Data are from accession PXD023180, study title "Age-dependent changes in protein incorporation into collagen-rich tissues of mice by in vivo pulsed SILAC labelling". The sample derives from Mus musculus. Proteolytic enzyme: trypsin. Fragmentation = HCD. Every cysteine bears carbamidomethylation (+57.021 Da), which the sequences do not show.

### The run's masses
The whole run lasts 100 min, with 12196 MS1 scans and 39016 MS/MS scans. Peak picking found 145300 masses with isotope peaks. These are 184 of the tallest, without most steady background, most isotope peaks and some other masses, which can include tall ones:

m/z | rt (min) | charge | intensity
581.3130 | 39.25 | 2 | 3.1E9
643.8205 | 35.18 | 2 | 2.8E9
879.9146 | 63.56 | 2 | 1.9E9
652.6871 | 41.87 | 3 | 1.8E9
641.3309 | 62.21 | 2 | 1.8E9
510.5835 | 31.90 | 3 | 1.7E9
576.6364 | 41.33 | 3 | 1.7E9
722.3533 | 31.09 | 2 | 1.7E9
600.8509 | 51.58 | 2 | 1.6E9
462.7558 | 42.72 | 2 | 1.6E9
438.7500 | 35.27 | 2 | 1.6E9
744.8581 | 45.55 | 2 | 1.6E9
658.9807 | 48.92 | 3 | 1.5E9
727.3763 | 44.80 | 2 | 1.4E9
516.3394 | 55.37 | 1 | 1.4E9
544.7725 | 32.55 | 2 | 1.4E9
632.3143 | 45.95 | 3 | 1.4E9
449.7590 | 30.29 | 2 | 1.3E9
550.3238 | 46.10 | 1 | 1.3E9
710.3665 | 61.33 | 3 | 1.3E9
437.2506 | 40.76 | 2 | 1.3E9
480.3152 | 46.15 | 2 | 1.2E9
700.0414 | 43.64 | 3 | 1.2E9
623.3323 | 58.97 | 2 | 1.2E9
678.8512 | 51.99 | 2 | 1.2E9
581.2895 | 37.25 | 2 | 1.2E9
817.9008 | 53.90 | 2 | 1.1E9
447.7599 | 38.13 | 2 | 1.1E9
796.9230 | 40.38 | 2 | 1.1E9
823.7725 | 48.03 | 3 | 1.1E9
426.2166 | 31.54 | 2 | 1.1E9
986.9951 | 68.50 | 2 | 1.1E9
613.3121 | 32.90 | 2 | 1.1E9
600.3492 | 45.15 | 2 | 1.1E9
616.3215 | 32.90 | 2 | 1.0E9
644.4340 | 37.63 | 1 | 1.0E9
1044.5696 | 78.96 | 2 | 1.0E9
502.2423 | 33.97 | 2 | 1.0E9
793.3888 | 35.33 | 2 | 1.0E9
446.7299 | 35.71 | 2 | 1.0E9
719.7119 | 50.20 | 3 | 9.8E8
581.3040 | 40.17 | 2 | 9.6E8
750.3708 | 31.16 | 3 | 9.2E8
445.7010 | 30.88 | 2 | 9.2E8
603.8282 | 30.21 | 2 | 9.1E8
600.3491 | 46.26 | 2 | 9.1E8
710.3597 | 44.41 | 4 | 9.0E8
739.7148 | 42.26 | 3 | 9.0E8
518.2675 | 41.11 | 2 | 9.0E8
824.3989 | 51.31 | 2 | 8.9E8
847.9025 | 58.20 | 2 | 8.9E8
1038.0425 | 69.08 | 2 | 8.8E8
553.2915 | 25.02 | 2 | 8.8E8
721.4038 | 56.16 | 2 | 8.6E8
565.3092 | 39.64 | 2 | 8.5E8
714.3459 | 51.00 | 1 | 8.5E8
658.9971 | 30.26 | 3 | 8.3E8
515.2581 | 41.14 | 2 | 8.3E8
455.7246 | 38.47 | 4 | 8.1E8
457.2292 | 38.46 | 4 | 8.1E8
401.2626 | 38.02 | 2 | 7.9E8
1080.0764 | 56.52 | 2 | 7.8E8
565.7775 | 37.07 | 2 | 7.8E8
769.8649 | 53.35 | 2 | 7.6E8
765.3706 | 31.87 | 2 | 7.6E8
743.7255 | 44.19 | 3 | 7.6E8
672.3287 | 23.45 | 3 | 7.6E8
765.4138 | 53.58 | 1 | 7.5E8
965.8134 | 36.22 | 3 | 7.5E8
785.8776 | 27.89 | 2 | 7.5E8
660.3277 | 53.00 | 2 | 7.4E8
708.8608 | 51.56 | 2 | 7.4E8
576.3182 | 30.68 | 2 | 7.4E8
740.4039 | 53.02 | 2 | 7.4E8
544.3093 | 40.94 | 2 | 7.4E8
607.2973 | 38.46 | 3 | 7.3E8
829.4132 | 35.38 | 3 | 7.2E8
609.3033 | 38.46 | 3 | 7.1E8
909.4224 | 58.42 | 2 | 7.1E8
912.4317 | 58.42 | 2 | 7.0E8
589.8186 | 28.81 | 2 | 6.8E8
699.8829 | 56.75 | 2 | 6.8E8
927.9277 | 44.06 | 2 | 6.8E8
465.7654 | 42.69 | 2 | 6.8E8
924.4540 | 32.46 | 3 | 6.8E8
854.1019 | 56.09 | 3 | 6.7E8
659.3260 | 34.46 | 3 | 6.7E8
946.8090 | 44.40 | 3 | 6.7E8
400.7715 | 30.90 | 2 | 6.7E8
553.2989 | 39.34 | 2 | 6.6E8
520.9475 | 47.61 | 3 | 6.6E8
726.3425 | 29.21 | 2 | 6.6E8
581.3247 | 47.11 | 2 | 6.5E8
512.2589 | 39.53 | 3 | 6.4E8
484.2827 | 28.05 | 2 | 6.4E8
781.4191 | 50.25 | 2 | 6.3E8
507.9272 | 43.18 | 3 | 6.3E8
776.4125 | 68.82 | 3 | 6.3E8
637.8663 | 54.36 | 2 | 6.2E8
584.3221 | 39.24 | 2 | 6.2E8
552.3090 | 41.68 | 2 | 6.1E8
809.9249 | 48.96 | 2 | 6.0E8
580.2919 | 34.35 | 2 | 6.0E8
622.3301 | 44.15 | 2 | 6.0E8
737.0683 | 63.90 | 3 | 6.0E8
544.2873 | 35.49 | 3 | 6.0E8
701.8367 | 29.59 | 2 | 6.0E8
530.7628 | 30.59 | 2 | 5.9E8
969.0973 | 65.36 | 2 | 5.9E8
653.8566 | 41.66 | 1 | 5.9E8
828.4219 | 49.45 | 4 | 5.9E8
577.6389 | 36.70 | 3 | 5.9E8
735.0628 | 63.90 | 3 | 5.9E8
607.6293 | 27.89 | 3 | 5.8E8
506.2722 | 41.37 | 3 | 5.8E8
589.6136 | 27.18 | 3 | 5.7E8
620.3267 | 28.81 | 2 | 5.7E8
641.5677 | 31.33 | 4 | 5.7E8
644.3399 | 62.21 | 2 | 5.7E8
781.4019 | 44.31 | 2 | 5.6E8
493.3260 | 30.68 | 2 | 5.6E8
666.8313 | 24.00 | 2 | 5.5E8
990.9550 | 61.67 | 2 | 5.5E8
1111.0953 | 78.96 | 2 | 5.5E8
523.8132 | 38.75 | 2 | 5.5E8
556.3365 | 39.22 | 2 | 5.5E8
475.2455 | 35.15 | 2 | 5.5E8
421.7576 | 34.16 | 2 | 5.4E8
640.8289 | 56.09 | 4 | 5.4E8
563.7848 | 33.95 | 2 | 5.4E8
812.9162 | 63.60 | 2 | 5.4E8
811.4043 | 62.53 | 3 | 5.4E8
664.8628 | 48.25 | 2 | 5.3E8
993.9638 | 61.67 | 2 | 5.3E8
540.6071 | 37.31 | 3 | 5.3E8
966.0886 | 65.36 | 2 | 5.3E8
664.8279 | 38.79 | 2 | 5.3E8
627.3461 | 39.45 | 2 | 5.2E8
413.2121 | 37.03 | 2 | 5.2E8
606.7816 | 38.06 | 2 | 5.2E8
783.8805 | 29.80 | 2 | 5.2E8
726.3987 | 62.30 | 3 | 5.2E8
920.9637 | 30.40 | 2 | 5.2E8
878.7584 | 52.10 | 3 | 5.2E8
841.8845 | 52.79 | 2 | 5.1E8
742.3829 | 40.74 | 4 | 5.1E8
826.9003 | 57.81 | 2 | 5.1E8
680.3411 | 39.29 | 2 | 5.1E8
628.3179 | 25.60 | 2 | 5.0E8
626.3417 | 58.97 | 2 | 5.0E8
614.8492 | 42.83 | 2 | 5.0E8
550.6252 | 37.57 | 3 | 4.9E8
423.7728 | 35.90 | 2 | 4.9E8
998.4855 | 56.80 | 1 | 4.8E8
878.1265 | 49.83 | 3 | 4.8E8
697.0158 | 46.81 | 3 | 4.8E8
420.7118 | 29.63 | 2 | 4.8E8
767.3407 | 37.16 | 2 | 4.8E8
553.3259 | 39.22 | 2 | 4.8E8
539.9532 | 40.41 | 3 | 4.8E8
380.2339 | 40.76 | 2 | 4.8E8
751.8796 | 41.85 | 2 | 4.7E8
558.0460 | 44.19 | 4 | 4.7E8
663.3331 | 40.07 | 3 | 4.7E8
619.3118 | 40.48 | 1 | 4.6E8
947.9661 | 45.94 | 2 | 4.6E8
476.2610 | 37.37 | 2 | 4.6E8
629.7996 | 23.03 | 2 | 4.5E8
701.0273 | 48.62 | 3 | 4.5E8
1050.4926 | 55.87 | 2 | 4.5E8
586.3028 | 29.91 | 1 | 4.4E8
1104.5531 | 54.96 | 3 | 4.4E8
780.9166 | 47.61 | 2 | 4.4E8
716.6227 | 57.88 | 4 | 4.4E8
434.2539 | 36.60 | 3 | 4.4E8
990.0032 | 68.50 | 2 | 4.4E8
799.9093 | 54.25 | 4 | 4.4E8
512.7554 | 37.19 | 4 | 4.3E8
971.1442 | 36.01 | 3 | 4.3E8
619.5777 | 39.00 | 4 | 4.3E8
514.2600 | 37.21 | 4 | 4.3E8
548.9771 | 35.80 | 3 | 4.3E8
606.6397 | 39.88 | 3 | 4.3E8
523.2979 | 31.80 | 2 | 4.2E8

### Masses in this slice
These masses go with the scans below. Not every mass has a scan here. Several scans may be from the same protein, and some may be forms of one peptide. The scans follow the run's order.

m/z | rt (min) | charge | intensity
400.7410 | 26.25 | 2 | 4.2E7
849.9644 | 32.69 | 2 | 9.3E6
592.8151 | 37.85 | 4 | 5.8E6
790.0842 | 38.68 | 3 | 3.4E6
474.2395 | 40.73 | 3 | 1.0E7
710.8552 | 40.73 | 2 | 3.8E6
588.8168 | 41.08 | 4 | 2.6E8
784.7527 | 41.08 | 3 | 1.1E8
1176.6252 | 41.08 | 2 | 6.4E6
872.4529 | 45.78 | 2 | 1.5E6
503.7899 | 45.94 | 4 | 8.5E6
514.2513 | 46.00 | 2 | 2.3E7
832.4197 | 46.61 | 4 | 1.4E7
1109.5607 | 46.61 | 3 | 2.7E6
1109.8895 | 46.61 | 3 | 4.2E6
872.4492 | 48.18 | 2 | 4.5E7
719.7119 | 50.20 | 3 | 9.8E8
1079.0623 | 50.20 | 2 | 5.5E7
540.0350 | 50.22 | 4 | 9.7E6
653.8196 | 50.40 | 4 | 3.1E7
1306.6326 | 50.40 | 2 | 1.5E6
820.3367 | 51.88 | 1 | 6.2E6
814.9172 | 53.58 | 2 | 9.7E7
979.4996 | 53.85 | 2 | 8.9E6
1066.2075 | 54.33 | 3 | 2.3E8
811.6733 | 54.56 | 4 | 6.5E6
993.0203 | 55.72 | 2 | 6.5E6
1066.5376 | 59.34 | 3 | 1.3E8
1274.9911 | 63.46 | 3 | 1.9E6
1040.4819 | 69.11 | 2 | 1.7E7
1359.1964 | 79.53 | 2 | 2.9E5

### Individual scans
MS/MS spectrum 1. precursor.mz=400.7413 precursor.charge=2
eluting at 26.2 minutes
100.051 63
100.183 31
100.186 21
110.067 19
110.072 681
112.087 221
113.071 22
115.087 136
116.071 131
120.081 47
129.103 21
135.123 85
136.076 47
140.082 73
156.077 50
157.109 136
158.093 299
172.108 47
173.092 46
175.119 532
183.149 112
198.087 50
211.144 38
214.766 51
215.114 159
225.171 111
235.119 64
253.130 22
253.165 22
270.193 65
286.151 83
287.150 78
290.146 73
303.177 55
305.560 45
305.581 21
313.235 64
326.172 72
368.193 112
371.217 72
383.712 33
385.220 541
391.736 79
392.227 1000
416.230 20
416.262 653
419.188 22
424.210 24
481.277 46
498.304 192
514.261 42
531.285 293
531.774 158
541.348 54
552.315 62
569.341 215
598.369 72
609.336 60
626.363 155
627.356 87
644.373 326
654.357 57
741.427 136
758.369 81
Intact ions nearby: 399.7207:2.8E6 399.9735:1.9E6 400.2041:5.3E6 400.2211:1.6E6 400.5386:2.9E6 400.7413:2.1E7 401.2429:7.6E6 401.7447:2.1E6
Putative IDs: {"RLDLAGR": "80%", "RLDIAGR": "15%"}
These differ only by I and L, which have the same mass.
Annotated peaks (best match): 392.227 (p-NH3^2+), 416.262 (y4), 385.220 (b3), 175.119 (y1), 644.373 (y6), 158.093 (y1-NH3), 531.285 (y5), 112.087 (immonium R-NH3), 569.341 (b5), 498.304 (b4), 215.114 (y2-NH3), 626.363 (b6), 157.109 (y1-H2O), 368.193 (b3-NH3), 286.151 (y3-NH3), 391.736 (p-H2O^2+), 598.369 (a6), 270.193 (b2), 552.315 (b5-NH3), 609.336 (b6-NH3), 303.177 (y3), 541.348 (a5), 481.277 (b4-NH3), 514.261 (y5-NH3), 253.165 (b2-NH3)

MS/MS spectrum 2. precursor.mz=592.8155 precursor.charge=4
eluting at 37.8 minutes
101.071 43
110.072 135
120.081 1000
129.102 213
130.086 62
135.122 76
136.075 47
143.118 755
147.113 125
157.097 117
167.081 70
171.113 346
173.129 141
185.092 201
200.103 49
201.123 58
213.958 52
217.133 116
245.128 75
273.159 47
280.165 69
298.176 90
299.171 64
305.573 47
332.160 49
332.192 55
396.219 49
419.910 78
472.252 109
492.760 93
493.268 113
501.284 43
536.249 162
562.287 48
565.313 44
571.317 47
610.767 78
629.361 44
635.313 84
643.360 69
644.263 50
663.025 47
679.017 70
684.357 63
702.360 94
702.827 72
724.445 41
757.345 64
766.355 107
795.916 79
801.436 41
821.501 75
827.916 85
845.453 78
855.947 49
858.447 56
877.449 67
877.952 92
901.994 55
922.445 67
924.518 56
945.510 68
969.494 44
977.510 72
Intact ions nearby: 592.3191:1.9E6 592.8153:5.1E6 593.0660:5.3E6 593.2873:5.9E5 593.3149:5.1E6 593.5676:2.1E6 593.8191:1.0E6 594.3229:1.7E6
Putative IDs: {"AVFPSIVGR[Deamidated]PRHQGVMVGM[Oxidation]GQK": "45%", "AVFPSIVGRPR[Deamidated]HQGVMVGM[Oxidation]GQK": "35%", "AVFPSIVGRPRHQ[Deamidated]GVMVGM[Oxidation]GQK": "5%"}
The site of the modification is ambiguous.
Annotated peaks (best match): 120.081 (immonium F), 143.118 (a2), 171.113 (b2), 129.102 (y1-H2O), 185.092 (int. PS), 536.249 (y5), 173.129 (int. SI-CO), 110.072 (immonium H), 147.113 (y1), 157.097 (int. VG), 217.133 (int. FP-CO), 472.252 (y5-CH4SO), 766.355 (y7), 702.360 (y7-CH4SO), 877.952 (y16^2+ isotope), 298.176 (int. PSI), 827.916 (y15^2+), 635.313 (y6), 795.916 (y15-CH4SO^2+), 845.453 (y16-CH4SO^2+), 245.128 (int. FP), 977.510 (y18^2+), 167.081 (int. PS-H2O), 280.165 (int. PSI-H2O), 945.510 (b18^2+), 922.445 (y9), 877.449 (y16^2+), 684.357 (y19^3+), 130.086 (y1-NH3), 201.123 (int. SI), 858.447 (y9-CH4SO), 332.192 (y3), 332.160 (int. FPS), 571.317 (y6-CH4SO), 101.071 (immonium Q)

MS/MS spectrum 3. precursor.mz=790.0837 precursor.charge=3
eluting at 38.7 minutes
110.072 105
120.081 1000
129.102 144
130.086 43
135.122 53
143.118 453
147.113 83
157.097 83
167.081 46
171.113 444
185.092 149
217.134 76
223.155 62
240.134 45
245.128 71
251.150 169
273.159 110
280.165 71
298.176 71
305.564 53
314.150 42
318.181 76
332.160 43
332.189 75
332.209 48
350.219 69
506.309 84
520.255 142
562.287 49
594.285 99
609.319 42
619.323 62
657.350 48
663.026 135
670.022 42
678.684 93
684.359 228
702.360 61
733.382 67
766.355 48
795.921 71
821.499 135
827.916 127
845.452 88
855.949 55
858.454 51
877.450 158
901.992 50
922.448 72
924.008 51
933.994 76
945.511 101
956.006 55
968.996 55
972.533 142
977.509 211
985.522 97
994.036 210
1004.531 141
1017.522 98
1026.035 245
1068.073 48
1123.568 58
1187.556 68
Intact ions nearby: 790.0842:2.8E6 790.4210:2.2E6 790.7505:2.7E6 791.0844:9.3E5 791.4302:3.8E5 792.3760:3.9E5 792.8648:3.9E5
Putative IDs: {"AVFPSIVGR[Deamidated]PRHQGVM[Oxidation]VGMGQK": "55%", "AVFPSIVGRPR[Deamidated]HQGVM[Oxidation]VGMGQK": "35%"}
The site of the modification is ambiguous.
Annotated peaks (best match): 120.081 (immonium F), 143.118 (a2), 171.113 (b2), 1026.035 (y19^2+), 684.359 (y19^3+), 977.509 (y18^2+), 994.036 (y19-CH4SO^2+), 877.450 (y16^2+), 185.092 (int. PS), 129.102 (y1-H2O), 520.255 (y5), 827.916 (y15^2+), 110.072 (immonium H), 945.511 (y18-CH4SO^2+), 594.285 (y11^2+), 1017.522 (y19-NH3^2+), 845.452 (y16-CH4SO^2+), 157.097 (int. VG), 147.113 (y1), 933.994 (y17^2+), 217.134 (int. FP-CO), 318.181 (b3), 332.189 (y3), 922.448 (y9), 298.176 (int. PSI), 795.921 (y15-CH4SO^2+), 280.165 (int. PSI-H2O), 245.128 (int. FP), 1187.556 (y11), 733.382 (y20^3+), 619.323 (y6), 702.360 (y7-CH4SO), 1123.568 (y11-CH4SO), 968.996 (y18-NH3^2+), 858.454 (y9-CH4SO), 901.992 (y17-CH4SO^2+), 562.287 (y11-CH4SO^2+), 766.355 (y7), 167.081 (int. PS-H2O), 130.086 (y1-NH3), 332.160 (int. FPS), 314.150 (int. FPS-H2O)

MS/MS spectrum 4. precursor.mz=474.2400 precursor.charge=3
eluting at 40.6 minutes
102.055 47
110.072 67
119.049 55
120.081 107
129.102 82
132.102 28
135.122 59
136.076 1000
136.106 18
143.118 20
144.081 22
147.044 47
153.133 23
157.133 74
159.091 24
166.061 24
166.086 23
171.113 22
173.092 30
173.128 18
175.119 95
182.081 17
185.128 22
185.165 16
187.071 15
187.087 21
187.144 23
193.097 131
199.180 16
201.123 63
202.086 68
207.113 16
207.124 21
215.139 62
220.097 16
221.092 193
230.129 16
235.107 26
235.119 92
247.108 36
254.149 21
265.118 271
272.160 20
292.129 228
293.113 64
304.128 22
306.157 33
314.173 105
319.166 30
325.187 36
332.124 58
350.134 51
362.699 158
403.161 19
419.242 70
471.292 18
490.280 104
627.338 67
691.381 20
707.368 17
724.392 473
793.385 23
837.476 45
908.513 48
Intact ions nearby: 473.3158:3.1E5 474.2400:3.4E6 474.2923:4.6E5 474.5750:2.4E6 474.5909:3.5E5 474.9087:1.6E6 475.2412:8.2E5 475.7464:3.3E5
Putative IDs: {"YEGYALPHAIMR": "99%"}
Annotated peaks: 136.076 (immonium Y), 724.392 (y6), 265.118 (a2), 292.129 (int. GYA), 221.092 (int. GY), 362.699 (y6^2+), 193.097 (int. GY-CO), 314.173 (y5^2+), 490.280 (y4), 175.119 (y1), 235.119 (int. PH), 157.133 (int. AL-CO), 419.242 (y3), 110.072 (immonium H), 627.338 (y5), 293.113 (b2), 332.124 (b3-H2O), 350.134 (b3), 908.513 (y8), 102.055 (immonium E), 837.476 (y7), 306.157 (y2), 235.107 (int. YA), 185.128 (int. AL), 207.124 (int. PH-CO), 707.368 (y6-NH3), 207.113 (int. YA-CO), 187.071 (int. EG)

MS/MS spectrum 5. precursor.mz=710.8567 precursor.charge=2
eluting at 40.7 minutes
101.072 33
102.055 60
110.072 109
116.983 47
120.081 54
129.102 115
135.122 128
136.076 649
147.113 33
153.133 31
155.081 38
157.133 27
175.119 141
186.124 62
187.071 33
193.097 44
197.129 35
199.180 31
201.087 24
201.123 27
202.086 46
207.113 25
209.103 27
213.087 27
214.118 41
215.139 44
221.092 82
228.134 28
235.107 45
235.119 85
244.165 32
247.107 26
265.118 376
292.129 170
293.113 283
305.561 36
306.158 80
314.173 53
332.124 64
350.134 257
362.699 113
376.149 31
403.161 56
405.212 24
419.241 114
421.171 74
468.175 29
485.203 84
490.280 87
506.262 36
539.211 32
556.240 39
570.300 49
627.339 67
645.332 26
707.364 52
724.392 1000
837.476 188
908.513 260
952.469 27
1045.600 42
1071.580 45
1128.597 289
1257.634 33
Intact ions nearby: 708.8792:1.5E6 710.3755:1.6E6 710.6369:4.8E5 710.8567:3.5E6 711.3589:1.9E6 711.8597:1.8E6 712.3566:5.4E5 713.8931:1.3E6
Same neutral mass as scan 4, in a different charge state and at about the same time. Recurring here: scan 4's y2, y3, y4, y5, y6, y6^2+, y7 and y8.
Putative IDs: {"YEGYALPHAIMR": "99%"}
Annotated peaks: 724.392 (y6), 136.076 (immonium Y), 265.118 (a2), 1128.597 (y10), 293.113 (b2), 908.513 (y8), 350.134 (b3), 837.476 (y7), 292.129 (int. GYA), 175.119 (y1), 419.241 (y3), 362.699 (y6^2+), 110.072 (immonium H), 490.280 (y4), 235.119 (int. PH), 221.092 (int. GY), 306.158 (y2), 421.171 (int. EGYA), 627.339 (y5), 332.124 (b3-H2O), 102.055 (immonium E), 707.364 (y6-NH3), 235.107 (int. YA), 1071.580 (y9), 193.097 (int. GY-CO), 187.071 (int. EG), 1257.634 (y11), 209.103 (int. HA), 207.113 (int. YA-CO), 405.212 (int. GYAL)

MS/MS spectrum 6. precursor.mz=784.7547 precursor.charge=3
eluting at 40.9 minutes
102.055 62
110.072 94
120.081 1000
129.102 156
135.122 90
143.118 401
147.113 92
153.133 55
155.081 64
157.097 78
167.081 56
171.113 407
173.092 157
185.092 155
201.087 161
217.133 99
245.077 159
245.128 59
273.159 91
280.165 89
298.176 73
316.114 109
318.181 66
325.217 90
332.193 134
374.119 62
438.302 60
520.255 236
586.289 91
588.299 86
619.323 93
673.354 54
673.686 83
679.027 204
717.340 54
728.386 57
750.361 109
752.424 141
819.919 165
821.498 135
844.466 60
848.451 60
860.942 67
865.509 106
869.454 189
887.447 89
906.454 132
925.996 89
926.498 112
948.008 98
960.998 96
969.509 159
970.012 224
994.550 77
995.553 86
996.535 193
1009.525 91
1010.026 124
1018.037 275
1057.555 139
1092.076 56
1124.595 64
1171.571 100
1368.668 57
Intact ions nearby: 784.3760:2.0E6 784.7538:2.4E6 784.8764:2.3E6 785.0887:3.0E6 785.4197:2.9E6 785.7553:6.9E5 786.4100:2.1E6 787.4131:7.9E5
Putative IDs: {"AVFPSIVGR[Deamidated]PRHQGVMVGMGQK": "50%", "AVFPSIVGRPR[Deamidated]HQGVMVGMGQK": "35%"}
The site of the modification is ambiguous.
Annotated peaks (best match): 120.081 (immonium F), 171.113 (b2), 143.118 (a2), 1018.037 (y19^2+), 520.255 (y5), 970.012 (y18^2+ isotope), 679.027 (y19^3+), 869.454 (y16^2+), 819.919 (y15^2+), 969.509 (y18^2+), 129.102 (y1-H2O), 185.092 (int. PS), 332.193 (y3), 906.454 (y9), 1010.026 (y19-NH3^2+ isotope), 926.498 (y17^2+ isotope), 750.361 (y7), 1171.571 (y11), 217.133 (int. FP-CO), 960.998 (y18-NH3^2+), 110.072 (immonium H), 619.323 (y6), 147.113 (y1), 1009.525 (y19-NH3^2+), 586.289 (y11^2+), 280.165 (int. PSI-H2O), 925.996 (y17^2+), 157.097 (int. VG), 298.176 (int. PSI), 860.942 (y16-NH3^2+), 318.181 (b3), 245.128 (int. FP), 167.081 (int. PS-H2O)

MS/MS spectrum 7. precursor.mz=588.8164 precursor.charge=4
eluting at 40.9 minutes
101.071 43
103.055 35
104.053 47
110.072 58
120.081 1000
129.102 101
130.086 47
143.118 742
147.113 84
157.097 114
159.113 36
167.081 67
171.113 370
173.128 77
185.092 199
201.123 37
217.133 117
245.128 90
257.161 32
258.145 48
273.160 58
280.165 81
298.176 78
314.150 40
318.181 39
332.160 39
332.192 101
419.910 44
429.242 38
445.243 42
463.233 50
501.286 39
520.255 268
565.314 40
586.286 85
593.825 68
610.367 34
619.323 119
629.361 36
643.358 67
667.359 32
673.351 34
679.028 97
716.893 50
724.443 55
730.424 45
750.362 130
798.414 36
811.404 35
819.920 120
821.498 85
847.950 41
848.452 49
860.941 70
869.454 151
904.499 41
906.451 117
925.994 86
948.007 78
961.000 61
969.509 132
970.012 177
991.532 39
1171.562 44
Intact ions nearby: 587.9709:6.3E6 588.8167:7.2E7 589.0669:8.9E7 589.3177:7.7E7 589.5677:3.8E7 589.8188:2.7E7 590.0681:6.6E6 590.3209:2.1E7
Putative IDs: {"AVFPSIVGRPR[Deamidated]HQGVMVGMGQK": "75%", "AVFPSIVGR[Deamidated]PRHQGVMVGMGQK": "15%"}
The site of the modification is ambiguous.
Annotated peaks (best match): 120.081 (immonium F), 143.118 (a2), 171.113 (b2), 520.255 (y5), 185.092 (int. PS), 970.012 (y18^2+ isotope), 869.454 (y16^2+), 969.509 (y18^2+), 750.362 (y7), 819.920 (y15^2+), 619.323 (y6), 217.133 (int. FP-CO), 906.451 (y9), 157.097 (int. VG), 129.102 (y1-H2O), 332.192 (y3), 679.028 (y19^3+), 245.128 (int. FP), 925.994 (y17^2+), 586.286 (y11^2+), 147.113 (y1), 280.165 (int. PSI-H2O), 298.176 (int. PSI), 173.128 (int. SI-CO), 860.941 (y16-NH3^2+), 167.081 (int. PS-H2O), 961.000 (y18-NH3^2+), 110.072 (immonium H), 463.233 (y4), 258.145 (y2-NH3), 130.086 (y1-NH3), 104.053 (immonium M), 1171.562 (y11), 101.071 (immonium Q), 445.243 (int. FPSI), 314.150 (int. FPS-H2O), 318.181 (b3), 332.160 (int. FPS), 201.123 (int. SI), 811.404 (y15-NH3^2+), 610.367 (int. PSIVGR), 257.161 (y2-H2O)

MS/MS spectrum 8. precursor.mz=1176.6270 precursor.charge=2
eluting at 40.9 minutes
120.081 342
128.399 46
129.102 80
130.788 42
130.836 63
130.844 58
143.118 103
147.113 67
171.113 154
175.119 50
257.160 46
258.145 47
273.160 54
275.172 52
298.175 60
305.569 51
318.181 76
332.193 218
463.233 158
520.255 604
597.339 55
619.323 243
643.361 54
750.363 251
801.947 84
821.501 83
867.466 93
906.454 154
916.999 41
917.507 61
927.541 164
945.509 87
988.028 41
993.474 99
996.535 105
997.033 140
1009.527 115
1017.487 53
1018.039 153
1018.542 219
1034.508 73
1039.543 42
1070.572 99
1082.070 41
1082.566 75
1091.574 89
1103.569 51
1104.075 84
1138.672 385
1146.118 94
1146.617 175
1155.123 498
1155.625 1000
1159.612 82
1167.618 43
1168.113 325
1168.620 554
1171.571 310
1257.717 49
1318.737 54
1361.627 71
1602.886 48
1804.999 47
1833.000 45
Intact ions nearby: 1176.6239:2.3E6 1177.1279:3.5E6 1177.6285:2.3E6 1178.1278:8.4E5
Putative IDs: {"AVFPSIVGRPR[Deamidated]HQGVMVGMGQK": "90%"}
Annotated peaks: 520.255 (y5), 1168.620 (p-NH3^2+ isotope), 120.081 (immonium F), 1168.113 (p-NH3^2+), 1171.571 (y11), 750.363 (y7), 619.323 (y6), 1018.542 (y19^2+ isotope), 332.193 (y3), 927.541 (b9), 463.233 (y4), 906.454 (y9), 171.113 (b2), 1018.039 (y19^2+), 1009.527 (y19-NH3^2+), 143.118 (a2), 867.466 (b16^2+), 1091.574 (y20^2+), 945.509 (b18^2+), 801.947 (b15^2+), 1104.075 (b21^2+ isotope), 129.102 (y1-H2O), 318.181 (b3), 1082.566 (y20-H2O^2+), 1034.508 (y10), 147.113 (y1), 917.507 (b17^2+ isotope), 298.175 (int. PSI), 597.339 (b6-H2O), 1318.737 (b12), 1017.487 (y10-NH3), 275.172 (y2), 1103.569 (b21^2+), 1602.886 (b15), 258.145 (y2-NH3), 1804.999 (a17), 257.160 (y2-H2O), 1833.000 (b17), 1167.618 (p-H2O^2+), 1039.543 (b20^2+), 916.999 (b17^2+)

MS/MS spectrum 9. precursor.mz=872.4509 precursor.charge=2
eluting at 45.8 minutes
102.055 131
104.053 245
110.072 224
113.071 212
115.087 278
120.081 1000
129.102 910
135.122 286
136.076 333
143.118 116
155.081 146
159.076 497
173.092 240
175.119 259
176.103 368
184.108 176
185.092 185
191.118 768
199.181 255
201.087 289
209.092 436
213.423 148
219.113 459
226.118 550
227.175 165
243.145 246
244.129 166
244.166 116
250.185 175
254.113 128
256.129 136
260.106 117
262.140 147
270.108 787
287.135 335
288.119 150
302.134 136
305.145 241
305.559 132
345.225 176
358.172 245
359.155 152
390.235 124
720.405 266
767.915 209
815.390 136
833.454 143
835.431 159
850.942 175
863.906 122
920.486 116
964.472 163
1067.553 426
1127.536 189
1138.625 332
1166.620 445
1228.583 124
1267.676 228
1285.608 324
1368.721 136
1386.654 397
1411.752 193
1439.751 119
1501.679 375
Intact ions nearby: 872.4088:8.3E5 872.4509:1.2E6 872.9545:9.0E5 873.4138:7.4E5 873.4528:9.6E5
Putative IDs: {"ILTERGYSFVTTAER[Deamidated]": "90%"}
Annotated peaks: 120.081 (immonium F), 159.076 (y1-NH3), 1166.620 (b10), 1067.553 (b9), 176.103 (y1), 287.135 (y2-H2O), 136.076 (immonium Y), 1138.625 (a10), 199.181 (a2), 358.172 (y3-H2O), 305.145 (y2), 1267.676 (b11), 1411.752 (a13), 227.175 (b2), 359.155 (y3-NH3), 288.119 (y2-NH3), 833.454 (b7), 302.134 (int. TAE), 1368.721 (b12), 102.055 (immonium E), 1439.751 (b13), 920.486 (b8)

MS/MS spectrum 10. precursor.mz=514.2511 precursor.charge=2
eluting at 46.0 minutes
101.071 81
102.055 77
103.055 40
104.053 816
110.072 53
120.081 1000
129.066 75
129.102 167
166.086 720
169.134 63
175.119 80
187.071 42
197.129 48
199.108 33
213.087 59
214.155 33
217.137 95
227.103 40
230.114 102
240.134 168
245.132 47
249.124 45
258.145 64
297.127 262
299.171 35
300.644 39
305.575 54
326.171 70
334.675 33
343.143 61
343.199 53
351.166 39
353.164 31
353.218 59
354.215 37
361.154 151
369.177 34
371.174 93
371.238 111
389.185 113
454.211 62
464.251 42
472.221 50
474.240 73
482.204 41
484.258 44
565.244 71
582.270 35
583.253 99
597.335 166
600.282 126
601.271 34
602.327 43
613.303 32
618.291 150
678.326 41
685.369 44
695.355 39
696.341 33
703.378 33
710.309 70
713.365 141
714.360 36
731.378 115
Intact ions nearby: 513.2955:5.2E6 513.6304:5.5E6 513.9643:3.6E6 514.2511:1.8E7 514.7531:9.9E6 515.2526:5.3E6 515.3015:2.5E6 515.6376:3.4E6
Putative IDs: {"EKMTQIMF": "98%"}
Annotated peaks: 120.081 (immonium F), 104.053 (immonium M), 166.086 (y1), 297.127 (y2), 240.134 (b2-H2O), 361.154 (int. MTQ), 618.291 (b5), 713.365 (b6-H2O), 600.282 (b5-H2O), 731.378 (b6), 389.185 (b3), 230.114 (int. TQ), 217.137 (int. IM-CO), 371.174 (b3-H2O), 101.071 (immonium Q), 102.055 (a1), 474.240 (int. MTQI), 258.145 (b2), 343.143 (int. MTQ-H2O), 343.199 (int. TQI), 472.221 (b4-H2O), 245.132 (int. IM), 300.644 (b5-H2O^2+), 703.378 (a6)

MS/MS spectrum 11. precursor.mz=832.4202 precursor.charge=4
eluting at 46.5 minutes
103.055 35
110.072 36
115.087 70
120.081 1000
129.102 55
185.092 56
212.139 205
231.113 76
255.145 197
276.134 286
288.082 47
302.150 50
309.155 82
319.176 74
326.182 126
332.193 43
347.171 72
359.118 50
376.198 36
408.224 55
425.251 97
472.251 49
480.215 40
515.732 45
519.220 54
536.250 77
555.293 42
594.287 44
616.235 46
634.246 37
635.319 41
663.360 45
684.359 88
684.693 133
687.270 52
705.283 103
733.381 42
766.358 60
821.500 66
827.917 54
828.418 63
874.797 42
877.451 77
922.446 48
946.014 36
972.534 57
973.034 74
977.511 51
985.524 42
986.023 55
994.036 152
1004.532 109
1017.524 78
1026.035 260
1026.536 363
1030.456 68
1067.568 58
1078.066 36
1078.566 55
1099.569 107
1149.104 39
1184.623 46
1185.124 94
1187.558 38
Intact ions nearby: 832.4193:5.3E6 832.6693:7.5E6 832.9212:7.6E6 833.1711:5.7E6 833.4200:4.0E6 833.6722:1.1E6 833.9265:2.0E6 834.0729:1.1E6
Putative IDs: {"AGFAGDDAPRAVFPSIVGRPRHQ[Deamidated]GVMVGM[Oxidation]GQK as its M+1 isotope": "90%"}
Annotated peaks: 120.081 (immonium F), 1026.536 (y19^2+ isotope), 276.134 (b3), 1026.035 (y19^2+), 994.036 (y19-CH4SO^2+), 684.693 (y19^3+ isotope), 1099.569 (y20^2+), 705.283 (b8), 1185.124 (y22^2+ isotope), 684.359 (y19^3+), 1017.524 (y29^3+), 536.250 (y5), 877.451 (y16^2+), 319.176 (a4), 347.171 (b4), 828.418 (y15^2+ isotope), 766.358 (y7), 1067.568 (y20-CH4SO^2+), 185.092 (int. PS), 129.102 (y1-H2O), 827.917 (y15^2+), 519.220 (b6), 687.270 (b8-H2O), 977.511 (y18^2+), 359.118 (int. AGDD), 472.251 (y5-CH4SO), 922.446 (y9), 288.082 (int. GDD), 1184.623 (y22^2+), 616.235 (b7-H2O), 332.193 (y3), 733.381 (y20^3+), 635.319 (y6), 1149.104 (y21^2+), 634.246 (b7), 110.072 (immonium H)

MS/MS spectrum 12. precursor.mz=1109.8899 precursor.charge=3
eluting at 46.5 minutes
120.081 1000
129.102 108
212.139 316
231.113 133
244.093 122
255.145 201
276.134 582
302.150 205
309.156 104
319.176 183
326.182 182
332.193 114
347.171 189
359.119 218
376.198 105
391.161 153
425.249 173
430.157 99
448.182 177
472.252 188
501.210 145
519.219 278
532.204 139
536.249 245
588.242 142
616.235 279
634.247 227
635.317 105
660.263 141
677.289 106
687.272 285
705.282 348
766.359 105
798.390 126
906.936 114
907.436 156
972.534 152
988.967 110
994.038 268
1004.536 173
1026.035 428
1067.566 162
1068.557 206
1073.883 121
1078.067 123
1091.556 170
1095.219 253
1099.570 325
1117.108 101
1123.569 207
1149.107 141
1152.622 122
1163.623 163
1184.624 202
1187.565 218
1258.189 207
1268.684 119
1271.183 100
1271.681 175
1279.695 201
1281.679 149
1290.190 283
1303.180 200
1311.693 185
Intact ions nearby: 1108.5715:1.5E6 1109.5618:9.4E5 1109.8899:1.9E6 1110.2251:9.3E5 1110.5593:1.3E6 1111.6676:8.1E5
Putative IDs: {"AGFAGDDAPRAVFPSIVGRPRHQ[Deamidated]GVMVGM[Oxidation]GQK as its M+2 isotope": "85%"}
Annotated peaks: 120.081 (immonium F), 276.134 (b3), 1026.035 (y19^2+), 705.282 (b8), 1099.570 (y20^2+), 687.272 (b8-H2O), 616.235 (b7-H2O), 519.219 (b6), 994.038 (y19-CH4SO^2+), 536.249 (y5), 634.247 (b7), 359.119 (int. AGDD), 1184.624 (y22^2+), 347.171 (b4), 472.252 (y5-CH4SO), 319.176 (a4), 1067.566 (y20-CH4SO^2+), 391.161 (int. FAGD), 501.210 (b6-H2O), 1149.107 (y21^2+), 1152.622 (y22-CH4SO^2+), 244.093 (int. AGD), 332.193 (y3), 129.102 (y1-H2O), 677.289 (a8), 766.359 (y7), 635.317 (y6), 1117.108 (y21-CH4SO^2+)

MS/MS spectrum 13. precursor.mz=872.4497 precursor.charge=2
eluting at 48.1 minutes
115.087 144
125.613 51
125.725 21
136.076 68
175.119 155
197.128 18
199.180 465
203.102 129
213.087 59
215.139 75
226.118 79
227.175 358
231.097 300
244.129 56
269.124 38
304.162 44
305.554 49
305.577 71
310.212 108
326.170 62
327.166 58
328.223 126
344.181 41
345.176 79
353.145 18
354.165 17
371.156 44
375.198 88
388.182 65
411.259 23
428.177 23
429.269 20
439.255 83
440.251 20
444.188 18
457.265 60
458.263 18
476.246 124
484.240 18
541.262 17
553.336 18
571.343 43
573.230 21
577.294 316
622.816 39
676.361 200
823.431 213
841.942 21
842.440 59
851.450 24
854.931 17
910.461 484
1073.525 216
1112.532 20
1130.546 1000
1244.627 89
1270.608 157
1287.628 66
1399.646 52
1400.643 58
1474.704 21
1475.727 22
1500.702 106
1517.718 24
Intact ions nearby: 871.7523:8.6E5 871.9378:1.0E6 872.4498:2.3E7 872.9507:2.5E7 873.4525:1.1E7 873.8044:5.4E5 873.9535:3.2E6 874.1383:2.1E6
Putative IDs: {"ILTER[Deamidated]GYSFVTTAER": "90%"}
Annotated peaks: 1130.546 (y10), 910.461 (y8), 199.180 (a2), 227.175 (b2), 577.294 (y5), 231.097 (int. TE), 1073.525 (y9), 823.431 (y7), 676.361 (y6), 1270.608 (y11-NH3), 175.119 (y1), 203.102 (int. TT), 328.223 (b3), 476.246 (y4), 310.212 (b3-H2O), 1500.702 (y13-NH3), 375.198 (y3), 439.255 (b4-H2O), 215.139 (int. LT), 136.076 (immonium Y), 1287.628 (y11), 388.182 (int. TER[Deamidated]), 326.170 (int. LTE-H2O), 457.265 (b4), 213.087 (int. TE-H2O), 1400.643 (y12-NH3 isotope), 1399.646 (y12-NH3), 304.162 (y2), 344.181 (int. LTE), 1517.718 (y13), 429.269 (a4), 1112.532 (y10-H2O), 197.128 (int. LT-H2O)

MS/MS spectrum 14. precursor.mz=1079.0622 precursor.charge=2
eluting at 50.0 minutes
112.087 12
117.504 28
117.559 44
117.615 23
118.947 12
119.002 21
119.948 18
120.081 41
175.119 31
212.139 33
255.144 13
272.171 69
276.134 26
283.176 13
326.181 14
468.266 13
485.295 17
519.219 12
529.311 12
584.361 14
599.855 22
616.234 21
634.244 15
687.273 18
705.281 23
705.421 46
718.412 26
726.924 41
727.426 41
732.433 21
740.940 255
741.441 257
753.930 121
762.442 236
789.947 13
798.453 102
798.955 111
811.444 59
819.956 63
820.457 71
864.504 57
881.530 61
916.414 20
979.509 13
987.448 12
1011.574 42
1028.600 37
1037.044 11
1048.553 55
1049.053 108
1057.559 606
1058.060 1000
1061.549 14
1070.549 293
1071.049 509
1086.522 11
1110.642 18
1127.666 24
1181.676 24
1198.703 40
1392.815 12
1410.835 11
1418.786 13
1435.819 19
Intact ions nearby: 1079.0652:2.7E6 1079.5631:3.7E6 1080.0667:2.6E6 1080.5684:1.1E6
Putative IDs: {"AGFAGDDAPR[Deamidated]AVFPSIVGRPR": "90%"}
Annotated peaks: 1071.049 (p-NH3^2+ isotope), 1070.549 (p-NH3^2+), 762.442 (y14^2+), 753.930 (y14-NH3^2+), 820.457 (y15^2+ isotope), 272.171 (y2), 819.956 (y15^2+), 881.530 (y8), 811.444 (y15-NH3^2+), 864.504 (y8-NH3), 1011.574 (y9-NH3), 727.426 (y13^2+ isotope), 726.924 (y13^2+), 120.081 (immonium F), 1198.703 (y11), 1028.600 (y9), 175.119 (y1), 718.412 (y13-NH3^2+), 276.134 (b3), 1181.676 (y11-NH3), 1127.666 (y10), 705.281 (b8), 599.855 (y11^2+), 616.234 (b7-H2O), 1435.819 (y13-NH3), 687.273 (b8-H2O), 1110.642 (y10-NH3), 485.295 (y4), 634.244 (b7), 584.361 (y5), 326.181 (int. APR[Deamidated]), 255.144 (y2-NH3), 468.266 (y4-NH3), 112.087 (immonium R-NH3), 519.219 (b6)

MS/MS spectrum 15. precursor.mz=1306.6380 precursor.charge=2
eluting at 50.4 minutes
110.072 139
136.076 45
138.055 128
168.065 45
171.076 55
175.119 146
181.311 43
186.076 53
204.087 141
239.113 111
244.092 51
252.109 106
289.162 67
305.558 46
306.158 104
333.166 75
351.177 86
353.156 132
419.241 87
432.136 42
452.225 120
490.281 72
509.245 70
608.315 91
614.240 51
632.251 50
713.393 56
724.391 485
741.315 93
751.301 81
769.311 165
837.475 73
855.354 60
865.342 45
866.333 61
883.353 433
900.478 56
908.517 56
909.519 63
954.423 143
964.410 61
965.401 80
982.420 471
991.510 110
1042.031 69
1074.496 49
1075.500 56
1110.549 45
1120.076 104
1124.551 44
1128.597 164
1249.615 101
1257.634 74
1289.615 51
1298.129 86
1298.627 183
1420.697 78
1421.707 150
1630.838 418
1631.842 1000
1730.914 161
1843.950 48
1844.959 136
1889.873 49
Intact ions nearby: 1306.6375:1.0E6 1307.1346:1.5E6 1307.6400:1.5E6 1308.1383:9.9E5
Against scan 5, this peptide measures about 1191.56 Da heavier. Recurring here: scan 5's y2, y3, y4, y6, y7, y8, y10 and y11.
Putative IDs: {"DSGDGVTHNVPIYEGYALPHAIMR": "99%"}
Annotated peaks: 724.391 (y6), 982.420 (b10), 883.353 (b9), 1630.838 (y14), 769.311 (b8), 1128.597 (y10), 175.119 (y1), 954.423 (a10), 110.072 (immonium H), 353.156 (int. THN), 452.225 (int. VTHN), 239.113 (int. TH), 252.109 (int. HN), 306.158 (y2), 741.315 (a8), 419.241 (y3), 351.177 (int. HNV), 751.301 (b8-H2O), 965.401 (b10-NH3), 1420.697 (y12), 1257.634 (y11), 837.475 (y7), 490.281 (y4), 909.519 (y8 isotope), 964.410 (b10-H2O), 866.333 (b9-NH3), 855.354 (a9), 908.517 (y8), 614.240 (b7-H2O), 632.251 (b7), 1843.950 (y16), 865.342 (b9-H2O), 136.076 (immonium Y), 432.136 (b5)

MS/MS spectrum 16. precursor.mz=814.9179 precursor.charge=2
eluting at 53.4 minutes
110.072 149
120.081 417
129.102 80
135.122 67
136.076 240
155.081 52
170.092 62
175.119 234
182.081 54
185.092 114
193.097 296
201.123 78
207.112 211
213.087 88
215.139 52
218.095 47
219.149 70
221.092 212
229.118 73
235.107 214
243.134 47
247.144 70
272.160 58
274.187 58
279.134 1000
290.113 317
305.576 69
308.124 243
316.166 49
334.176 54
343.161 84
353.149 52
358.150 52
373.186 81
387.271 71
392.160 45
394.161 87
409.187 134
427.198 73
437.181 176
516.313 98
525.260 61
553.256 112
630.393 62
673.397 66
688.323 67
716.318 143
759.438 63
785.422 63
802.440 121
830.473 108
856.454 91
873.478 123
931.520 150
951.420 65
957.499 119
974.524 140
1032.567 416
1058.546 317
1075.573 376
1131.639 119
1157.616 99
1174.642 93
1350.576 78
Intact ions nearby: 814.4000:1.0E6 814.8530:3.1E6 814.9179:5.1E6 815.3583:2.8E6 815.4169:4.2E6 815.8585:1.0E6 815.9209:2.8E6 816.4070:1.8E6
Putative IDs: {"GYSFVTTAER[Deamidated]EIVR": "90%"}
Annotated peaks: 120.081 (immonium F), 1075.573 (y9), 290.113 (b3-H2O), 1058.546 (y9-NH3), 193.097 (a2), 308.124 (b3), 136.076 (immonium Y), 175.119 (y1), 235.107 (int. SF), 221.092 (b2), 207.112 (int. SF-CO), 437.181 (b4-H2O), 974.524 (y8), 873.478 (y7), 802.440 (y6), 957.499 (y8-NH3), 1157.616 (y10-NH3), 516.313 (y4), 1174.642 (y10), 856.454 (y7-NH3), 201.123 (int. VT), 387.271 (y3), 247.144 (int. FV), 219.149 (int. FV-CO), 673.397 (y5), 785.422 (y6-NH3), 274.187 (y2), 334.176 (int. SFV), 215.139 (int. EI-CO), 316.166 (int. SFV-H2O), 243.134 (int. EI)

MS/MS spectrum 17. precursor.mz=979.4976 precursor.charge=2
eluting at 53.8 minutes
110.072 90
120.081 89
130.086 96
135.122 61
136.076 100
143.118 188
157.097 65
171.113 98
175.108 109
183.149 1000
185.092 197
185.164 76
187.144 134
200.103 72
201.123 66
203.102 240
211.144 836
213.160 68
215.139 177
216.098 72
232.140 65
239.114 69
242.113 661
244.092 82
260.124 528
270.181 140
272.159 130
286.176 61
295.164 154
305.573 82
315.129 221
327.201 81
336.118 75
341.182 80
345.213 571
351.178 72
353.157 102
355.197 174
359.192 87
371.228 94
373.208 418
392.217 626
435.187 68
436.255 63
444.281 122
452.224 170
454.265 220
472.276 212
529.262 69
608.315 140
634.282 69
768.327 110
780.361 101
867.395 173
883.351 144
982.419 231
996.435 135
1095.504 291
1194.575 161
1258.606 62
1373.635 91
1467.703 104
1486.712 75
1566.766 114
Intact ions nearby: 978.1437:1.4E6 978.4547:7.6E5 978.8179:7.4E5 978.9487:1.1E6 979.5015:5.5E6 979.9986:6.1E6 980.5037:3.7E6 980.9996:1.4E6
Putative IDs: {"TTGIVLDSGDGVTHNVPIY": "99%"}
Annotated peaks: 242.113 (b3-H2O), 392.217 (y3), 345.213 (a4), 260.124 (b3), 373.208 (b4), 203.102 (b2), 454.265 (b5-H2O), 472.276 (b5), 185.092 (b2-H2O), 355.197 (b4-H2O), 452.224 (int. VTHN), 295.164 (y2), 270.181 (int. GIV), 272.159 (int. TGI), 444.281 (a5), 1566.766 (b16), 175.108 (a2), 1467.703 (b15), 353.157 (int. THN), 136.076 (immonium Y), 371.228 (int. TGIV), 1373.635 (y13), 110.072 (immonium H), 1486.712 (y14), 351.178 (int. HNV), 1258.606 (y12)

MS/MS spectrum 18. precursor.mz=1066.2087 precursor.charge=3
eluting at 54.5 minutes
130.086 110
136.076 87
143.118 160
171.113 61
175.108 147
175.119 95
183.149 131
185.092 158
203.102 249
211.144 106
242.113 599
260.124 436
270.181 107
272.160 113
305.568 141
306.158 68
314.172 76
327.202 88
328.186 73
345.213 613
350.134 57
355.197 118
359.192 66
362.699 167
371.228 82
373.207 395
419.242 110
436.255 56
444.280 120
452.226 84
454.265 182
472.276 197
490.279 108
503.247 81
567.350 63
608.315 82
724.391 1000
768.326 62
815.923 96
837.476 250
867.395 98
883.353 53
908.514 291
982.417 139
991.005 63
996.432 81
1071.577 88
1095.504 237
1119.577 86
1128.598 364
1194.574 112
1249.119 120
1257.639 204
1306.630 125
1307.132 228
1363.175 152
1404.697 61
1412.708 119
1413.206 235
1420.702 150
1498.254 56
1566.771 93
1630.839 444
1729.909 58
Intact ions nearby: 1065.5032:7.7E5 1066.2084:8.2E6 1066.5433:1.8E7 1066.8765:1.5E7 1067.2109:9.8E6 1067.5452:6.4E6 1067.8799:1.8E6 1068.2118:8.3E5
Relative to scan 15, the neutral mass is about 584.34 Da heavier. Shared peaks include scan 15's y4, y6, y7, y8, y10, y11, y12 and y14. Moved by the same mass: that scan's b10 to 1566.771 (b16 here).
Putative IDs: {"TTGIVLDSGDGVTHNVPIYEGYALPHAIMR": "99%"}
Annotated peaks: 724.391 (y6), 345.213 (a4), 242.113 (b3-H2O), 1630.839 (y14), 260.124 (b3), 373.207 (b4), 1128.598 (y10), 908.514 (y8), 837.476 (y7), 203.102 (b2), 1413.206 (y26^2+ isotope), 1307.132 (y24^2+ isotope), 1257.639 (y11), 472.276 (b5), 454.265 (b5-H2O), 362.699 (y6^2+), 143.118 (int. GI-CO), 185.092 (b2-H2O), 1363.175 (y25^2+), 1420.702 (y12), 175.108 (a2), 183.149 (int. PI-CO), 1306.630 (y24^2+), 1249.119 (y23^2+), 444.280 (a5), 1412.708 (y26^2+), 355.197 (b4-H2O), 272.160 (int. TGI), 419.242 (y3), 490.279 (y4), 270.181 (int. GIV), 211.144 (int. PI), 815.923 (y14^2+), 175.119 (y1), 1566.771 (b16), 1071.577 (y9), 136.076 (immonium Y), 1119.577 (y20^2+), 452.226 (int. VTHN), 371.228 (int. TGIV), 503.247 (int. PIYE), 314.172 (y5^2+), 328.186 (int. VLD), 306.158 (y2), 567.350 (b6-H2O), 991.005 (y17^2+), 171.113 (int. GI), 1729.909 (y15), 350.134 (int. YEG)

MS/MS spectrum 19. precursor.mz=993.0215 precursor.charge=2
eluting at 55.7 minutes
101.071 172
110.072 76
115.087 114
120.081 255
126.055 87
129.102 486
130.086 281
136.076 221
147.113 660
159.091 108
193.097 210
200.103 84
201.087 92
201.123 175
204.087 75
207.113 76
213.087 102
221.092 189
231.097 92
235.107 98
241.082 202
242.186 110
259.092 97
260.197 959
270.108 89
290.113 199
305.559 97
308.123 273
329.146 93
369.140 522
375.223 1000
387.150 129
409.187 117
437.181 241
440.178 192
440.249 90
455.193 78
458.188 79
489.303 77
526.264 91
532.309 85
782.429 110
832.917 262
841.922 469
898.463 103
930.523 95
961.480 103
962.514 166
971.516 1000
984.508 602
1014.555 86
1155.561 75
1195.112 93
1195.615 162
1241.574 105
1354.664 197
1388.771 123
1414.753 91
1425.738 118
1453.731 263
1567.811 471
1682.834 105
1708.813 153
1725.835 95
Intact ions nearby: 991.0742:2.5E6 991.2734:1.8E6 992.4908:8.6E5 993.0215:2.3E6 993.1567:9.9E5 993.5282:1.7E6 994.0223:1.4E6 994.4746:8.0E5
Putative IDs: {"GYSFVTTAEREIVR[Deamidated]DIK": "40%"}
Annotated peaks: 375.223 (y3), 260.197 (y2), 147.113 (y1), 984.508 (p-NH3^2+), 129.102 (y1-H2O), 130.086 (y1-NH3), 308.123 (b3), 1453.731 (b13), 120.081 (immonium F), 437.181 (b4-H2O), 136.076 (immonium Y), 193.097 (a2), 290.113 (b3-H2O), 1354.664 (b12), 221.092 (b2), 201.123 (int. VT), 1708.813 (b15-NH3), 1425.738 (a13), 242.186 (y2-H2O), 1241.574 (b11), 235.107 (int. SF), 1725.835 (b15), 201.087 (int. AE), 1414.753 (y12-NH3), 532.309 (y4), 455.193 (b4), 207.113 (int. SF-CO)

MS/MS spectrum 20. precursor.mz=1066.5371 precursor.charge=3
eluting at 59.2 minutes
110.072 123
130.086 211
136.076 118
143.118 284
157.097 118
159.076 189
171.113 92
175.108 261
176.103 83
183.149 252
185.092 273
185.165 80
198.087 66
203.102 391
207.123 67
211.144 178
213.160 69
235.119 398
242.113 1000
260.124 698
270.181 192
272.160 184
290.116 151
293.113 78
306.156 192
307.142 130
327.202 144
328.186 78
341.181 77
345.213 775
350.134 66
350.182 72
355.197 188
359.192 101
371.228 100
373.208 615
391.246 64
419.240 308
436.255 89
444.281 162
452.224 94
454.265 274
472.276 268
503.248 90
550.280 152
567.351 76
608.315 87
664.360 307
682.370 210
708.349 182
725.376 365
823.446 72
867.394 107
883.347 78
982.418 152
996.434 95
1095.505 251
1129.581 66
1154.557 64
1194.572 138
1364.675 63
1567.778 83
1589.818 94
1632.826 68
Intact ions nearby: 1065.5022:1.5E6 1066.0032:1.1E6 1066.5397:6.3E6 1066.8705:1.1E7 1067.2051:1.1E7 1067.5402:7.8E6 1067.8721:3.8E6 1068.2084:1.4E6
Putative IDs: {"TTGIVLDSGDGVTHNVPIYEGYALPHAIMR[Deamidated]": "40%"}
Annotated peaks: 242.113 (b3-H2O), 345.213 (a4), 260.124 (b3), 373.208 (b4), 235.119 (int. PH), 203.102 (b2), 725.376 (y6), 419.240 (int. ALPH), 143.118 (int. GI-CO), 454.265 (b5-H2O), 185.092 (b2-H2O), 472.276 (b5), 175.108 (a2), 183.149 (int. PI-CO), 682.370 (b7-H2O), 306.156 (y5-NH3^2+), 270.181 (int. GIV), 159.076 (y1-NH3), 355.197 (b4-H2O), 272.160 (int. TGI), 708.349 (y6-NH3), 211.144 (int. PI), 444.281 (a5), 550.280 (int. PHAIM), 290.116 (y2-NH3), 307.142 (y2), 110.072 (immonium H), 136.076 (immonium Y), 157.097 (int. GV), 371.228 (int. TGIV), 452.224 (int. VTHN), 171.113 (int. GI), 503.248 (int. PIYE), 176.103 (y1), 185.165 (int. IV-CO), 328.186 (int. VLD), 293.113 (int. YE), 567.351 (b6-H2O), 213.160 (int. IV), 207.123 (int. PH-CO), 1129.581 (y10), 350.134 (int. YEG)

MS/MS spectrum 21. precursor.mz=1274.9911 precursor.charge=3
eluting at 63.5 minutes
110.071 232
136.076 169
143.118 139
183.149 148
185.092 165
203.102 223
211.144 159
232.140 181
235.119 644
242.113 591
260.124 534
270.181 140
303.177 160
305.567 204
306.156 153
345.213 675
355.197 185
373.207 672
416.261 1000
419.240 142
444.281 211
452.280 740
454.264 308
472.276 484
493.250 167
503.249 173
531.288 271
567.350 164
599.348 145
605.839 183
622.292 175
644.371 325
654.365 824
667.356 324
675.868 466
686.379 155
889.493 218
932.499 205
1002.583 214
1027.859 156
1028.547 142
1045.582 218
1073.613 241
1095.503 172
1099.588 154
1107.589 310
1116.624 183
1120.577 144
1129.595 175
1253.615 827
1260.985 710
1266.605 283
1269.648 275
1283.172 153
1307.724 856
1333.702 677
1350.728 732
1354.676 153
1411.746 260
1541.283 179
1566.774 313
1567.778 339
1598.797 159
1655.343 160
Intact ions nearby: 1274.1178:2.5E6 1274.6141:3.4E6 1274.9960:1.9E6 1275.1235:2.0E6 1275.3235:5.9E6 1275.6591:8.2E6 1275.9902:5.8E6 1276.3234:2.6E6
Putative IDs: {"TTGIVLDSGDGVTHNVPIYEGYALPHAIMR[Deamidated]LDLAGR": "40%"}
Annotated peaks: 416.261 (y4), 1350.728 (y12), 1333.702 (y12-NH3), 345.213 (a4), 373.207 (b4), 235.119 (int. PH), 242.113 (b3-H2O), 260.124 (b3), 472.276 (b5), 675.868 (y12^2+), 1567.778 (b16 isotope), 644.371 (y6), 667.356 (y12-NH3^2+), 1566.774 (b16), 454.264 (b5-H2O), 531.288 (y5), 110.071 (immonium H), 203.102 (b2), 1045.582 (y9), 444.281 (a5), 932.499 (y8), 355.197 (b4-H2O), 1116.624 (y10), 232.140 (y2), 503.249 (int. PIYE), 136.076 (immonium Y), 185.092 (b2-H2O), 567.350 (b6-H2O), 303.177 (y3), 211.144 (int. PI), 1099.588 (y10-NH3), 306.156 (int. PHA), 183.149 (int. PI-CO), 1120.577 (y20-NH3^2+), 419.240 (int. ALPH), 1028.547 (y9-NH3), 270.181 (int. GIV)

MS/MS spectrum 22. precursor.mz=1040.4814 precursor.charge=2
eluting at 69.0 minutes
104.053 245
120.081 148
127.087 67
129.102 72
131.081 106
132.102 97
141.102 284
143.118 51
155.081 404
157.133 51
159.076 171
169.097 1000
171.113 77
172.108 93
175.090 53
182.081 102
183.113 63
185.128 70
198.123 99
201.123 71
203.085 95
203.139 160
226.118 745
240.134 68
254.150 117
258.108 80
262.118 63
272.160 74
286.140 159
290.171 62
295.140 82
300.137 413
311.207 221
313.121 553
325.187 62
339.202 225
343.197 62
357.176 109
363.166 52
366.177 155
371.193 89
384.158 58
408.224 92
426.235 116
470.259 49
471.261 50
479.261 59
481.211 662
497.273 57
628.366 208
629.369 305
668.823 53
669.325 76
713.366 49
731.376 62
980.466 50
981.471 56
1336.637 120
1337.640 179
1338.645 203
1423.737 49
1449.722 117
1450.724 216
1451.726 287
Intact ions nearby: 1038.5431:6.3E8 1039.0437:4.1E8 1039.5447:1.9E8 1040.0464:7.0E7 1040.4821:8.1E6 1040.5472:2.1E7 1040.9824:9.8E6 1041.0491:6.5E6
Putative IDs: {"EKMTQIMFETFNVPAMY": "80%"}
Annotated peaks: 481.211 (y4), 313.121 (y2), 104.053 (immonium M), 120.081 (immonium F), 182.081 (y1), 240.134 (b2-H2O), 731.376 (b6), 384.158 (y3), 713.366 (b6-H2O)

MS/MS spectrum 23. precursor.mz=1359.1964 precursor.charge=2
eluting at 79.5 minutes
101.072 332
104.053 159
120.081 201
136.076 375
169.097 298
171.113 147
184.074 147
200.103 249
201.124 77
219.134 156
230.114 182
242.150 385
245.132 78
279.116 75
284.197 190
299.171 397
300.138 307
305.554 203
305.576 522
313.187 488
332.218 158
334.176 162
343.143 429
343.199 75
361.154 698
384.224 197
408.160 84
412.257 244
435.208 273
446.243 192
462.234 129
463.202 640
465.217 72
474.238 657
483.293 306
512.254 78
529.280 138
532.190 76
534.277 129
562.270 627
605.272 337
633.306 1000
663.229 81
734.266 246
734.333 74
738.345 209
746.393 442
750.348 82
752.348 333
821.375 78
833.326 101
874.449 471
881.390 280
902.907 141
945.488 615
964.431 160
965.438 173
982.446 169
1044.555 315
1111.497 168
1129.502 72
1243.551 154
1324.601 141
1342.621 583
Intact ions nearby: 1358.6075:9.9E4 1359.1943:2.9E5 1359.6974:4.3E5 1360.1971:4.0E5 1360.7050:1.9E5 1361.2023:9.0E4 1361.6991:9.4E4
Putative IDs: {"MTQIMFETFNVPAMYVAIQAVLSL": "90%"}
Annotated peaks: 633.306 (int. PAMYVA), 361.154 (b3), 474.238 (b4), 463.202 (int. PAMY), 562.270 (int. PAMYV), 1342.621 (b11), 313.187 (int. AIQ), 343.143 (b3-H2O), 299.171 (int. QAV), 136.076 (immonium Y), 752.348 (b6), 101.072 (immonium Q), 300.138 (int. PAM), 881.390 (b7), 412.257 (int. VAIQ), 120.081 (immonium F), 384.224 (int. AIQA), 446.243 (a4), 284.197 (int. VAI), 965.438 (b8-H2O isotope), 982.446 (b8), 1111.497 (b9-H2O), 334.176 (int. YVA), 964.431 (b8-H2O), 104.053 (immonium M), 332.218 (y3), 219.134 (y2), 1243.551 (b10), 1324.601 (b11-H2O), 462.234 (int. TFNV), 408.160 (int. MFE), 201.124 (y2-H2O), 343.199 (int. TQI), 734.333 (b6-H2O), 465.217 (int. AMYV), 1129.502 (b9)

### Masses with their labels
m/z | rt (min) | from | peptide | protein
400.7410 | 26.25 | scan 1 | RLDLAGR (I or L uncertain) | Acta1 (or a close relative)
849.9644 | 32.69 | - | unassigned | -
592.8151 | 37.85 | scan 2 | AVFPSIVGR[Deamidated]PRHQGVMVGM[Oxidation]GQK (site uncertain) | Acta1 (or a close relative)
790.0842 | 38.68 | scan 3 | AVFPSIVGR[Deamidated]PRHQGVM[Oxidation]VGMGQK (site uncertain) | Acta1 (or a close relative)
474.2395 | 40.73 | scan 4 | YEGYALPHAIMR | Acta1 (or a close relative)
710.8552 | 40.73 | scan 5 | YEGYALPHAIMR | Acta1 (or a close relative)
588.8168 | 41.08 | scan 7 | AVFPSIVGRPR[Deamidated]HQGVMVGMGQK (site uncertain) | Acta1 (or a close relative)
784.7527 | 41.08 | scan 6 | AVFPSIVGR[Deamidated]PRHQGVMVGMGQK (site uncertain) | Acta1 (or a close relative)
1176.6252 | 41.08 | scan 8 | AVFPSIVGRPR[Deamidated]HQGVMVGMGQK | Acta1 (or a close relative)
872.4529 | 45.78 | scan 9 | ILTERGYSFVTTAER[Deamidated] | Acta1 (or a close relative)
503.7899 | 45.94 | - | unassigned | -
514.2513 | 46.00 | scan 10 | EKMTQIMF | Acta1 (or a close relative)
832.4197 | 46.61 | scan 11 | AGFAGDDAPRAVFPSIVGRPRHQ[Deamidated]GVMVGM[Oxidation]GQK as its M+1 isotope | Acta1 (or a close relative)
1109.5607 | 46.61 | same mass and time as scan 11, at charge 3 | AGFAGDDAPRAVFPSIVGRPRHQ[Deamidated]GVMVGM[Oxidation]GQK as its M+1 isotope | Acta1 (or a close relative)
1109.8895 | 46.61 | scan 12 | AGFAGDDAPRAVFPSIVGRPRHQ[Deamidated]GVMVGM[Oxidation]GQK as its M+2 isotope | Acta1 (or a close relative)
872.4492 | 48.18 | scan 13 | ILTER[Deamidated]GYSFVTTAER | Acta1 (or a close relative)
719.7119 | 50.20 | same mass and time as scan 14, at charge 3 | AGFAGDDAPR[Deamidated]AVFPSIVGRPR | Acta1 (or a close relative)
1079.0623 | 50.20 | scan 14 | AGFAGDDAPR[Deamidated]AVFPSIVGRPR | Acta1 (or a close relative)
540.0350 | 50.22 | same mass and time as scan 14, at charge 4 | AGFAGDDAPR[Deamidated]AVFPSIVGRPR | Acta1 (or a close relative)
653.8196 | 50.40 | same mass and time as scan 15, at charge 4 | DSGDGVTHNVPIYEGYALPHAIMR | Acta1 (or a close relative)
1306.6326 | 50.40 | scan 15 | DSGDGVTHNVPIYEGYALPHAIMR | Acta1 (or a close relative)
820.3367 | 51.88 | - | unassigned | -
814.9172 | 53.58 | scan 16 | GYSFVTTAER[Deamidated]EIVR | Acta1 (or a close relative)
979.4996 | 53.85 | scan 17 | TTGIVLDSGDGVTHNVPIY | Acta1 (or a close relative)
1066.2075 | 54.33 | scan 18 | TTGIVLDSGDGVTHNVPIYEGYALPHAIMR | Acta1 (or a close relative)
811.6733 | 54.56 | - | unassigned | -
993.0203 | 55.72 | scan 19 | GYSFVTTAEREIVR[Deamidated]DIK (only a guess) | Acta1 (or a close relative), if the peptide is right
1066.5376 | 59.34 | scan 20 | TTGIVLDSGDGVTHNVPIYEGYALPHAIMR[Deamidated] (only a guess) | Acta1 (or a close relative), if the peptide is right
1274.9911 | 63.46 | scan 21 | TTGIVLDSGDGVTHNVPIYEGYALPHAIMR[Deamidated]LDLAGR (only a guess) | Acta1 (or a close relative), if the peptide is right
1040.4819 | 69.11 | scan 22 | EKMTQIMFETFNVPAMY (uncertain) | Acta1 (or a close relative), if the peptide is right
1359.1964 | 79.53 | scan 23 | MTQIMFETFNVPAMYVAIQAVLSL | Acta1 (or a close relative)

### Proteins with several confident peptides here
- Scans 1, 2, 3, 4, 5, 6, 7, 8, 9, 10, 11, 12, 13, 14, 15, 16, 17, 18 and 23: 12 peptides of Actin, alpha skeletal muscle (Acta1, P68134). These scans cover residues 21-52, 119-144, 150-185 and 194-212 of its 377 residues. Each could also come from a close relative. Scans 19, 20, 21 and 22 may belong here too.